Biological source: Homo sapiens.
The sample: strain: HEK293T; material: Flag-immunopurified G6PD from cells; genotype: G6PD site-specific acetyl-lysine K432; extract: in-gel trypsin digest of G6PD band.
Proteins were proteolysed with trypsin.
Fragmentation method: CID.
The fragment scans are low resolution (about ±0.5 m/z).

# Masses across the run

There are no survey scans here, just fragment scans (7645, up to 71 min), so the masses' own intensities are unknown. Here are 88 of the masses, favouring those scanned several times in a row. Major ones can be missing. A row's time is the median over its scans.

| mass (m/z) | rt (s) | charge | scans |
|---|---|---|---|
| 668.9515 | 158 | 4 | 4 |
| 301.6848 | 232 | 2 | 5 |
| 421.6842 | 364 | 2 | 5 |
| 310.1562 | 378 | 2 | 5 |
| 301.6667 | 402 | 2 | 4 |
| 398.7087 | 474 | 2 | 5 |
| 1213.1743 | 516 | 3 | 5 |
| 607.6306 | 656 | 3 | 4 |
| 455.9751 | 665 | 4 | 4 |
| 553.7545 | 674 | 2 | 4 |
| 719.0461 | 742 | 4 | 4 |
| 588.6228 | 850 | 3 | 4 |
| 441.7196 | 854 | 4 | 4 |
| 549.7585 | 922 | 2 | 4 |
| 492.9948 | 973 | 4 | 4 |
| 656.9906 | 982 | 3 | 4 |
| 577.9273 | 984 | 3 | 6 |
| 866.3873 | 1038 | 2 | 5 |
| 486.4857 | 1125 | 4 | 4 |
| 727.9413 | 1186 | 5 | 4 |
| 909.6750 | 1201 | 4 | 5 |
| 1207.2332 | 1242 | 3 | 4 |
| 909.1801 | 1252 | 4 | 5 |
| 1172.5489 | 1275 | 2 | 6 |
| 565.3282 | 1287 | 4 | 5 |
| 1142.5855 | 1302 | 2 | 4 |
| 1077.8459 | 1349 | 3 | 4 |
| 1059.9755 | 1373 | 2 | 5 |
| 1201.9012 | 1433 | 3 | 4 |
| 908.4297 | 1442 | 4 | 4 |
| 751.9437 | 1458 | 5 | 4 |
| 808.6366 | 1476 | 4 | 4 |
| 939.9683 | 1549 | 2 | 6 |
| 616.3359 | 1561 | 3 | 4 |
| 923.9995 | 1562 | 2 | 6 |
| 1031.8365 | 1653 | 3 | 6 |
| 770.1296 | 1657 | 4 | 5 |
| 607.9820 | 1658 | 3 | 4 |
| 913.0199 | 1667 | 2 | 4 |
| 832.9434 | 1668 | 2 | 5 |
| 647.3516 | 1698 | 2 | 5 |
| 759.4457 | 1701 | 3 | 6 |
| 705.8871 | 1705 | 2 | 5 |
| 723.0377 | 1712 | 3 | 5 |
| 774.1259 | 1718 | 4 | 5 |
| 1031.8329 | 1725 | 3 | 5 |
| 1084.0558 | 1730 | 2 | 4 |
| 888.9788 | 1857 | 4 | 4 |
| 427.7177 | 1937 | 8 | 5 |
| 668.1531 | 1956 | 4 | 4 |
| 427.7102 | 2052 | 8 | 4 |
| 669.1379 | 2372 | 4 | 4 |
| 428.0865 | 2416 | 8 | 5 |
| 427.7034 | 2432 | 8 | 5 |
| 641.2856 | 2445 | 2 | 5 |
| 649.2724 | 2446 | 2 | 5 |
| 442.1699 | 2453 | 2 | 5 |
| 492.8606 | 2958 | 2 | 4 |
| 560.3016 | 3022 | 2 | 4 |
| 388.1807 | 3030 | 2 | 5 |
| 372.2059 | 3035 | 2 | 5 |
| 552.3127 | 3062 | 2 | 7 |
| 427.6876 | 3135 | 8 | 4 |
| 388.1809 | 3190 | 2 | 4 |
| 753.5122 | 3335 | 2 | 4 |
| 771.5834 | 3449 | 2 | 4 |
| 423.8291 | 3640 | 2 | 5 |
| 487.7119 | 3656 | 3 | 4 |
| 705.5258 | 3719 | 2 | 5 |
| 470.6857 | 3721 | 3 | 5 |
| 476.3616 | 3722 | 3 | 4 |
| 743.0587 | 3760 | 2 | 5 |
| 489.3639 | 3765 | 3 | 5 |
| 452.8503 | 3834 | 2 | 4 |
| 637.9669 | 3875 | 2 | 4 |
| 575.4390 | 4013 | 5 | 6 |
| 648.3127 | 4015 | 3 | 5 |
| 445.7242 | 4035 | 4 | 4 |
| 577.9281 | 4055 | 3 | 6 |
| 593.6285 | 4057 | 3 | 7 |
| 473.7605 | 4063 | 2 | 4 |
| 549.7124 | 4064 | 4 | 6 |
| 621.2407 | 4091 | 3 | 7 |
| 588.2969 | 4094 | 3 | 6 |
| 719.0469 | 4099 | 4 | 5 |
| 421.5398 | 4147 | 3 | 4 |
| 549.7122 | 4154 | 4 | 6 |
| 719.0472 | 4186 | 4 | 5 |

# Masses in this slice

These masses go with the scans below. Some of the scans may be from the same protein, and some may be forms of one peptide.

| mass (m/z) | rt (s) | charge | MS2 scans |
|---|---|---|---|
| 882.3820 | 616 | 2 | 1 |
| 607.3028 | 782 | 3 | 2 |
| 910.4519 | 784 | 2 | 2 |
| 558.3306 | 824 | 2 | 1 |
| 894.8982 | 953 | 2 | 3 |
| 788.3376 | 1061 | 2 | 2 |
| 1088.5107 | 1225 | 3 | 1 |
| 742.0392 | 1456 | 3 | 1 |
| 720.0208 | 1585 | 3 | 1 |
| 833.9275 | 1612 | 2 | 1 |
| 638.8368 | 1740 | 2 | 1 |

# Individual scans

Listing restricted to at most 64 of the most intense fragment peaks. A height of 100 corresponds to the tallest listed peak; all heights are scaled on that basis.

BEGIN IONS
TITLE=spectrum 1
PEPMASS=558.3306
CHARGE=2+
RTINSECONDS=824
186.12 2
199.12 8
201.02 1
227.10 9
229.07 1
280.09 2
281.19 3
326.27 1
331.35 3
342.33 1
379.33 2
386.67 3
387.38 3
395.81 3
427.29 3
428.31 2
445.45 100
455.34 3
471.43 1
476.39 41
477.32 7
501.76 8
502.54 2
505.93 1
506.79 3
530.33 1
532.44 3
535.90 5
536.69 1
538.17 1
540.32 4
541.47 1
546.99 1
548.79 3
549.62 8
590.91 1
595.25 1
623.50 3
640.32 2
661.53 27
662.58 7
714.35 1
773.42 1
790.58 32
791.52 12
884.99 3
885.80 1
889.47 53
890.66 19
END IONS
Putative peptide: IIVEK[Carbamidomethyl]PFGR (0.75); alternatively something else (0.25)
Source protein: Glucose-6-phosphate 1-dehydrogenase (G6PD, P11413), if the peptide is right
Labelled peaks: 379.33 y3, 476.39 y4, 661.53 y5, 331.35 y5++, 790.58 y6, 395.81 y6++, 889.47 y7, 445.45 y7++, 227.10 b2, 455.34 b4, 623.50 b5-NH3, 549.62 precursor-H2O++, 477.32 y4 isotope, 662.58 y5 isotope, 791.52 y6 isotope, 890.66 y7 isotope

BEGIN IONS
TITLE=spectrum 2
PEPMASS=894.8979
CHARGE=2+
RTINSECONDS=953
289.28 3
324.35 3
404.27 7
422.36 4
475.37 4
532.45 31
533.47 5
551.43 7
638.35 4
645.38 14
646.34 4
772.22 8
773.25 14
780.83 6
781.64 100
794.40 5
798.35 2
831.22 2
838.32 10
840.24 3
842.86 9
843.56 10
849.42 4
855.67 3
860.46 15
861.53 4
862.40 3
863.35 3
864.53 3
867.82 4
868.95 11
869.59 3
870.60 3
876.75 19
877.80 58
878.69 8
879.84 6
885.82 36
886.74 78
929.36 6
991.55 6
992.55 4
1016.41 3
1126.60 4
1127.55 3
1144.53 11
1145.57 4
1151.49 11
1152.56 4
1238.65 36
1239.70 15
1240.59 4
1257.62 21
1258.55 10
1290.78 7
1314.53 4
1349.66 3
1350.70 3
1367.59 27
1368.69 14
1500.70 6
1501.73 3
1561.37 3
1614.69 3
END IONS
Putative peptide: NIH[Carbamidomethyl]ESC[Carbamidomethyl]MSQIGWNR (0.90)
Source protein: Glucose-6-phosphate 1-dehydrogenase (G6PD, P11413)
Labelled peaks: 289.28 y2, 475.37 y3, 532.45 y4, 645.38 y5, 860.46 y7, 991.55 y8, 1151.49 y9, 1238.65 y10, 1367.59 y11, 781.64 y12++, 838.32 y13++, 422.36 b3, 551.43 b4, 638.35 b5, 798.35 b6, 929.36 b7, 1016.41 b8, 1144.53 b9, 1257.62 b10, 1314.53 b11, 1500.70 b12, 1614.69 b13, 843.56 y7-NH3, 1349.66 y11-H2O, 1350.70 y11-NH3, 404.27 b3-H2O, 1126.60 b9-H2O, 885.82 precursor-H2O++, 533.47 y4 isotope, 646.34 y5 isotope, 861.53 y7 isotope, 992.55 y8 isotope, 1145.57 b9 isotope, 1152.56 y9 isotope, 1239.70 y10 isotope, 1258.55 b10 isotope, 1368.69 y11 isotope, 1501.73 b12 isotope

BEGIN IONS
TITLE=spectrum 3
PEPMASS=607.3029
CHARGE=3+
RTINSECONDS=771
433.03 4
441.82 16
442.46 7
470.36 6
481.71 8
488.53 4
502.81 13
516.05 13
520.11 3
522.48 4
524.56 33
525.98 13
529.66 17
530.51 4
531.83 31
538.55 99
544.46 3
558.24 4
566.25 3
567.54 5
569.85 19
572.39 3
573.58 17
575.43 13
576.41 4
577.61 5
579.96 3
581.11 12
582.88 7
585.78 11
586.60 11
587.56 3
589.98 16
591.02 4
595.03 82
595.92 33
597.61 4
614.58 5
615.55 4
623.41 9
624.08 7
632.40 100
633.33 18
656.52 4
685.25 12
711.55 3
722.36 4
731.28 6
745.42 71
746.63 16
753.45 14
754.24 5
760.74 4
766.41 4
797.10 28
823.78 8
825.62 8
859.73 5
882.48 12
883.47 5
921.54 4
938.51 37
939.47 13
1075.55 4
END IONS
Putative peptide: LNSH[Carbamidomethyl]MNALHLGSQANR (0.45); alternatively LNSHM[Carbamidomethyl]NALHLGSQANR (0.25); alternatively something else (0.30)
Source protein: Glucose-6-phosphate 1-dehydrogenase (G6PD, P11413), if the peptide is right
Labelled peaks, taking the likeliest candidate: 575.43 y5, 632.40 y6, 745.42 y7, 882.48 y8, 441.82 y8++, 656.52 y12++, 753.45 y13++, 502.81 y13+++, 797.10 y14++, 531.83 y14+++, 569.85 y15+++, 938.51 b8, 1075.55 b9, 538.55 b9++, 595.03 b10++, 766.41 b14++, 585.78 b10-H2O++, 623.41 b11++ or b5-NH3, 576.41 y5 isotope, 633.33 y6 isotope, 883.47 y8 isotope, 939.47 b8 isotope

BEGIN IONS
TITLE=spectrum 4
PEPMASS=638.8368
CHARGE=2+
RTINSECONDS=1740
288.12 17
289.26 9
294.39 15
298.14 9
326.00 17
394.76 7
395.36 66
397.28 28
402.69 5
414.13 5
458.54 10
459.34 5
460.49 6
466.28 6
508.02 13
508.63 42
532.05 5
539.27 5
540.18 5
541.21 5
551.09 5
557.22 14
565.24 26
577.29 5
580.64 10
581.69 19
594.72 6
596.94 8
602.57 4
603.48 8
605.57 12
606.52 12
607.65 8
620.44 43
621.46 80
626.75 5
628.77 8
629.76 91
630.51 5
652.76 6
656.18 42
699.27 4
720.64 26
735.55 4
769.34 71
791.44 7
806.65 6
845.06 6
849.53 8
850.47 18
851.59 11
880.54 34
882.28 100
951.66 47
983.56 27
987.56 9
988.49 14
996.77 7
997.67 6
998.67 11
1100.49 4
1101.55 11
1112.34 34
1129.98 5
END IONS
Putative peptide: DN[Ammonia-loss]IAC[Carbamidomethyl]VILTFK (0.40); alternatively something else (0.60)
Source protein: Glucose-6-phosphate 1-dehydrogenase (G6PD, P11413), if the peptide is right
Labelled peaks: 294.39 y2, 395.36 y3, 508.63 y4, 621.46 y5, 720.64 y6, 880.54 y7, 951.66 y8, 581.69 y10++, 326.00 b3, 397.28 b4, 557.22 b5, 656.18 b6, 769.34 b7, 882.28 b8, 983.56 b9, 603.48 y5-H2O, 539.27 b5-H2O, 540.18 b5-NH3, 298.14 a3, 629.76 precursor-H2O++

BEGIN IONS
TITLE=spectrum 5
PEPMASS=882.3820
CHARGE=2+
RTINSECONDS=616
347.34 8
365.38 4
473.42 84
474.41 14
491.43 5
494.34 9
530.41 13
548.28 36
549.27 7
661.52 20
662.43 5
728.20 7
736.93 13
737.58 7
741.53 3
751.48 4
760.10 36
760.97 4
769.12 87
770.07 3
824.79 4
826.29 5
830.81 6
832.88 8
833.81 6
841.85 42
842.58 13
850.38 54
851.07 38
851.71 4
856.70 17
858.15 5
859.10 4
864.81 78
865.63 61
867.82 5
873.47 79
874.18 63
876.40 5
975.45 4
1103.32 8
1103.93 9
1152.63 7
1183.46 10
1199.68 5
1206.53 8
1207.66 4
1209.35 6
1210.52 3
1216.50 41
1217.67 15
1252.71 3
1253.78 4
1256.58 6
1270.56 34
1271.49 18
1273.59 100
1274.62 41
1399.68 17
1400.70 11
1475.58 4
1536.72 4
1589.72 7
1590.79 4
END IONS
Against scan 2, the neutral mass is about 25.03 Da lighter. Shifted by that mass, divided by the ion's charge: that scan's b12 to 1475.58, b13 to 1589.72, y12++ to 769.12.
Putative peptide: NIHESC[Carbamidomethyl]M[Oxidation]SQIGW[Oxidation]NR (0.90)
Source protein: Glucose-6-phosphate 1-dehydrogenase (G6PD, P11413)
Labelled peaks: 491.43 y3, 548.28 y4, 661.52 y5, 876.40 y7, 1183.46 y9, 1270.56 y10, 1399.68 y11, 1536.72 y12, 769.12 y12++, 365.38 b3, 494.34 b4, 975.45 b8, 1103.32 b9, 1216.50 b10, 1273.59 b11, 1475.58 b12, 1589.72 b13, 530.41 y4-H2O, 1252.71 y10-H2O, 347.34 b3-H2O, 1256.58 b11-NH3, 873.47 precursor-H2O++, 549.27 y4 isotope, 662.43 y5 isotope, 1217.67 b10 isotope, 1271.49 y10 isotope, 1274.62 b11 isotope, 1400.70 y11 isotope, 1590.79 b13 isotope

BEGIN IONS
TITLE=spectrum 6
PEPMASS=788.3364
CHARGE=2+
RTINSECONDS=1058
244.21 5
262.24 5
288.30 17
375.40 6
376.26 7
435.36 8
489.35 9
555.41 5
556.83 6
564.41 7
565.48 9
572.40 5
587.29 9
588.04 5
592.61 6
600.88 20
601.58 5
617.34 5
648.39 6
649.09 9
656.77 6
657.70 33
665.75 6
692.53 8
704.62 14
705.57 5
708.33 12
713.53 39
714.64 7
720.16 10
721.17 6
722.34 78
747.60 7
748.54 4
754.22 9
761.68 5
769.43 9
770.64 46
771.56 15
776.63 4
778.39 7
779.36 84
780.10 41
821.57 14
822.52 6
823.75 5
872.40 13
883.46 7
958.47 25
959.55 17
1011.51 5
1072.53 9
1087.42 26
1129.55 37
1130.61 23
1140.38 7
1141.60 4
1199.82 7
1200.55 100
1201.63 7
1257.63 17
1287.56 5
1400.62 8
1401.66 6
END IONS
Putative peptide: NIHESC[Carbamidomethyl]MSQIGWN (0.99)
Source protein: Glucose-6-phosphate 1-dehydrogenase (G6PD, P11413)
Labelled peaks: 376.26 y3, 489.35 y4, 617.34 y5, 704.62 y6, 872.40 b7, 1087.42 b9, 1200.55 b10, 600.88 b10++, 1257.63 b11, 564.41 b5-NH3, 722.34 b12++ or y12-H2O++, 779.36 precursor-H2O++, 705.57 y6 isotope, 1201.63 b10 isotope

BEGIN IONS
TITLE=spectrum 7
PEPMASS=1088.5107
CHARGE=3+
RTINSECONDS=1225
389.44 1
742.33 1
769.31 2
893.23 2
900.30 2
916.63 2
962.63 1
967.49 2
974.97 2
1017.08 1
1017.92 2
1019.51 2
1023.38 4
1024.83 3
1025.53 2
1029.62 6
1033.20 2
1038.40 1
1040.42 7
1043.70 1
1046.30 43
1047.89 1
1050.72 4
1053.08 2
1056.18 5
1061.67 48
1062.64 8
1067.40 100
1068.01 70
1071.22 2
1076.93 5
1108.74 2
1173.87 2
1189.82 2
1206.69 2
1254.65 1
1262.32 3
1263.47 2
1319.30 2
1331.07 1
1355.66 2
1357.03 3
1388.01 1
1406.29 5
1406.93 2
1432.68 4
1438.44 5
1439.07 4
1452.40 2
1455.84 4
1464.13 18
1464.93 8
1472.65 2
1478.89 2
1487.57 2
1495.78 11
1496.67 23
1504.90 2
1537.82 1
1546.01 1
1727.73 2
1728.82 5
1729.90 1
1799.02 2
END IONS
Putative peptide: DVM[Dioxidation]QNHLLQMLC[Carbamidomethyl]LVAM[Oxidation]EKPASTNSDDVR (0.25); alternatively DVM[Oxidation]QNHLLQM[Dioxidation]LC[Carbamidomethyl]LVAMEKPASTNSDDVR (0.05); alternatively DVMQNHLLQM[Dioxidation]LC[Carbamidomethyl]LVAM[Oxidation]EKPASTNSDDVR (0.05); alternatively something else (0.65)
Source protein: Glucose-6-phosphate 1-dehydrogenase (G6PD, P11413), if the peptide is right
Labelled peaks, taking the likeliest candidate: 1061.67 y10, 769.31 y14++, 1076.93 y19++, 1355.66 b11, 1438.44 b25++, 1495.78 b26++, 1068.01 y19-H2O++, 1062.64 y10 isotope

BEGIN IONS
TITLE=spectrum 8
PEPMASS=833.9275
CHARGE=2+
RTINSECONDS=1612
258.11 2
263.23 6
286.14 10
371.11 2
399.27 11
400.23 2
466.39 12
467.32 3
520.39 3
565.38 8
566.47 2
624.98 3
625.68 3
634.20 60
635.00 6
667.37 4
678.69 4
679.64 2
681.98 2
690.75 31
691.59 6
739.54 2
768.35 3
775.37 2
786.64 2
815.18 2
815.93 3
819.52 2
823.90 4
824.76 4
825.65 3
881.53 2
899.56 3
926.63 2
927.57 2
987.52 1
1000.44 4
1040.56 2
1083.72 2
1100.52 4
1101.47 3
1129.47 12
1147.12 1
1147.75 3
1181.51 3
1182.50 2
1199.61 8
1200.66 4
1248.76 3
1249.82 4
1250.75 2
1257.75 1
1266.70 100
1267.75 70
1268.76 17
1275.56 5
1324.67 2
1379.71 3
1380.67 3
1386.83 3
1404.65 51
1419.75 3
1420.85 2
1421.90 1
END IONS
Putative peptide: DNIAC[Carbamidomethyl]VILTFKEPF (0.99)
Source protein: Glucose-6-phosphate 1-dehydrogenase (G6PD, P11413)
Labelled peaks: 263.23 y2, 667.37 y5, 899.56 b8, 1000.44 b9, 1275.56 b11, 1404.65 b12, 1419.75 y12-H2O, 1129.47 b10-H2O, 1420.85 y12-H2O isotope

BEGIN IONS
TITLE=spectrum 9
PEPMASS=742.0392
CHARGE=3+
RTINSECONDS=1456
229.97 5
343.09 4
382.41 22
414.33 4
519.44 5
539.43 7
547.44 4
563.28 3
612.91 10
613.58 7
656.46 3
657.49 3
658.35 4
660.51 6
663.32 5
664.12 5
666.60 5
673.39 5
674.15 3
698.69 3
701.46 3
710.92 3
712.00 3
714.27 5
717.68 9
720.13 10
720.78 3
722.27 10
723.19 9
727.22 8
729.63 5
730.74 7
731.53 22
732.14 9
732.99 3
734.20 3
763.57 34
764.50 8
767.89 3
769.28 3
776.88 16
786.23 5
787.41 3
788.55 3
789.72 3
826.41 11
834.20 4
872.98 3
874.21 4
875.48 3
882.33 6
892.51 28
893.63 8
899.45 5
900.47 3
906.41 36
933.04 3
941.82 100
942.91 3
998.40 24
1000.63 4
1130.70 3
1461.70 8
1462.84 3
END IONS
Putative peptide: DNIAC[Carbamidomethyl]VILTFK[Carbamidomethyl]EPFGTEGR (0.85); alternatively something else (0.15)
Source protein: Glucose-6-phosphate 1-dehydrogenase (G6PD, P11413)
Labelled peaks: 519.44 y5, 763.57 y7, 382.41 y7++, 892.51 y8, 539.43 y9++, 612.91 y10++, 663.32 y11++, 720.13 y12++, 776.88 y13++, 826.41 y14++, 906.41 y15++, 941.82 y16++, 998.40 y17++, 414.33 b4, 673.39 b6, 899.45 b8, 1000.63 b9, 1461.70 b12, 731.53 b12++, 875.48 y8-NH3, 722.27 b12-H2O++, 764.50 y7 isotope, 893.63 y8 isotope, 900.47 b8 isotope, 1462.84 b12 isotope

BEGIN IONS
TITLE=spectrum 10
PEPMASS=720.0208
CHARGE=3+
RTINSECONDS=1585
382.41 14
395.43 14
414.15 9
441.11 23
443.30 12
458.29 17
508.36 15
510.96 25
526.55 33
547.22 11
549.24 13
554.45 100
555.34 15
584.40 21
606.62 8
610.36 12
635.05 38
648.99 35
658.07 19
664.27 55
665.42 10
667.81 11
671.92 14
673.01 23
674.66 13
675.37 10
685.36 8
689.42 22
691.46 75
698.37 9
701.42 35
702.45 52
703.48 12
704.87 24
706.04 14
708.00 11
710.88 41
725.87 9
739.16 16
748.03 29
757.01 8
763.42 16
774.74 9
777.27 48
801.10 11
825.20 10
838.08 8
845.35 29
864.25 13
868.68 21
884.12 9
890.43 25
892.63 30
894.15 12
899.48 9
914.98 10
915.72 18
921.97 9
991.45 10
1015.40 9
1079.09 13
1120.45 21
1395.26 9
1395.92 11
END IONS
Relative to scan 9, this peptide measures about 66.06 Da lighter. Recurring here: scan 9's b4, y7, y7++ and y8. Moved by the same mass, divided by the ion's charge: scan 9's b12++ to 698.37.
Putative peptide: DNIAC[Trioxidation]VILTFKEPFGTEGR (0.85); alternatively something else (0.15)
Source protein: Glucose-6-phosphate 1-dehydrogenase (G6PD, P11413)
Labelled peaks: 763.42 y7, 382.41 y7++, 892.63 y8, 510.96 y9++, 584.40 y10++, 635.05 y11++, 691.46 y12++, 748.03 y13++, 414.15 b4, 664.27 b6, 777.27 b7, 890.43 b8, 991.45 b9, 698.37 b12++, 547.22 b5-H2O, 689.42 b12-H2O++, 899.48 b16++ or y16-H2O++, 665.42 b6 isotope

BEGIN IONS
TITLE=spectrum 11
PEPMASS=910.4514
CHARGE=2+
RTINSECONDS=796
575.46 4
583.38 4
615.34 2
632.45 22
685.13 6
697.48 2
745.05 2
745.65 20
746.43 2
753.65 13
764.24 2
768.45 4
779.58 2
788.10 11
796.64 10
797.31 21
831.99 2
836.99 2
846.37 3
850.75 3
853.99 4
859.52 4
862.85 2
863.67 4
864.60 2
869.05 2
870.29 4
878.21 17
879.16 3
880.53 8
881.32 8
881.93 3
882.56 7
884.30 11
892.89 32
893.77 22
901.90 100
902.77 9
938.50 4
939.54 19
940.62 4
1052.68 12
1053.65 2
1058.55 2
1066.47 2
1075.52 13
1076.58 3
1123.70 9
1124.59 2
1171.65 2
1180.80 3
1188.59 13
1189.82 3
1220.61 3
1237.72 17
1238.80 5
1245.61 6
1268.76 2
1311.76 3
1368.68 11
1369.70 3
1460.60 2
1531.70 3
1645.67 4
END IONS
Putative peptide: LNSHMNALH[Carbamidomethyl]LGSQANR (0.75); alternatively something else (0.25)
Source protein: Glucose-6-phosphate 1-dehydrogenase (G6PD, P11413), if the peptide is right
Labelled peaks: 575.46 y5, 632.45 y6, 745.65 y7, 939.54 y8, 1052.68 y9, 1123.70 y10, 1237.72 y11, 1368.68 y12, 685.13 y12++, 753.65 y13++, 797.31 y14++, 853.99 y15++, 583.38 b5, 697.48 b6, 768.45 b7, 881.32 b8, 1075.52 b9, 1188.59 b10, 1245.61 b11, 1460.60 b13, 1531.70 b14, 1645.67 b15, 615.34 y6-NH3, 1220.61 y11-NH3, 788.10 y14-H2O++, 1058.55 b9-NH3, 1171.65 b10-NH3, 901.90 precursor-H2O++, 940.62 y8 isotope, 1053.65 y9 isotope, 1076.58 b9 isotope, 1124.59 y10 isotope, 1238.80 y11 isotope, 1369.70 y12 isotope

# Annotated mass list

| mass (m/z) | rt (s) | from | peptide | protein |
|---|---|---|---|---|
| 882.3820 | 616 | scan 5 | NIHESC[Carbamidomethyl]M[Oxidation]SQIGW[Oxidation]NR | G6PD |
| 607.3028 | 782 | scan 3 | LNSH[Carbamidomethyl]MNALHLGSQANR (only a guess) | G6PD, if the peptide is right |
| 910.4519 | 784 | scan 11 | LNSHMNALH[Carbamidomethyl]LGSQANR (uncertain) | G6PD, if the peptide is right |
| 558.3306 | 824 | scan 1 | IIVEK[Carbamidomethyl]PFGR (uncertain) | G6PD, if the peptide is right |
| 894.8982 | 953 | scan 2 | NIH[Carbamidomethyl]ESC[Carbamidomethyl]MSQIGWNR | G6PD |
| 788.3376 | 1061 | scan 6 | NIHESC[Carbamidomethyl]MSQIGWN | G6PD |
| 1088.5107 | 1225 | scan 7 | DVM[Dioxidation]QNHLLQMLC[Carbamidomethyl]LVAM[Oxidation]EKPASTNSDDVR (only a guess) | G6PD, if the peptide is right |
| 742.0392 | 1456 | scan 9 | DNIAC[Carbamidomethyl]VILTFK[Carbamidomethyl]EPFGTEGR | G6PD |
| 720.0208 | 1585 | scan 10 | DNIAC[Trioxidation]VILTFKEPFGTEGR | G6PD |
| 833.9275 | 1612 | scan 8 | DNIAC[Carbamidomethyl]VILTFKEPF | G6PD |
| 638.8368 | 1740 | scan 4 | DN[Ammonia-loss]IAC[Carbamidomethyl]VILTFK (only a guess) | G6PD, if the peptide is right |

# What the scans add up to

- Scans 2, 5, 6, 8, 9 and 10: 4 peptides of Glucose-6-phosphate 1-dehydrogenase (G6PD, P11413). These scans cover residues 153-166 and 228-246 of its 515 residues. Scans 1, 3, 4, 7 and 11 may belong here too.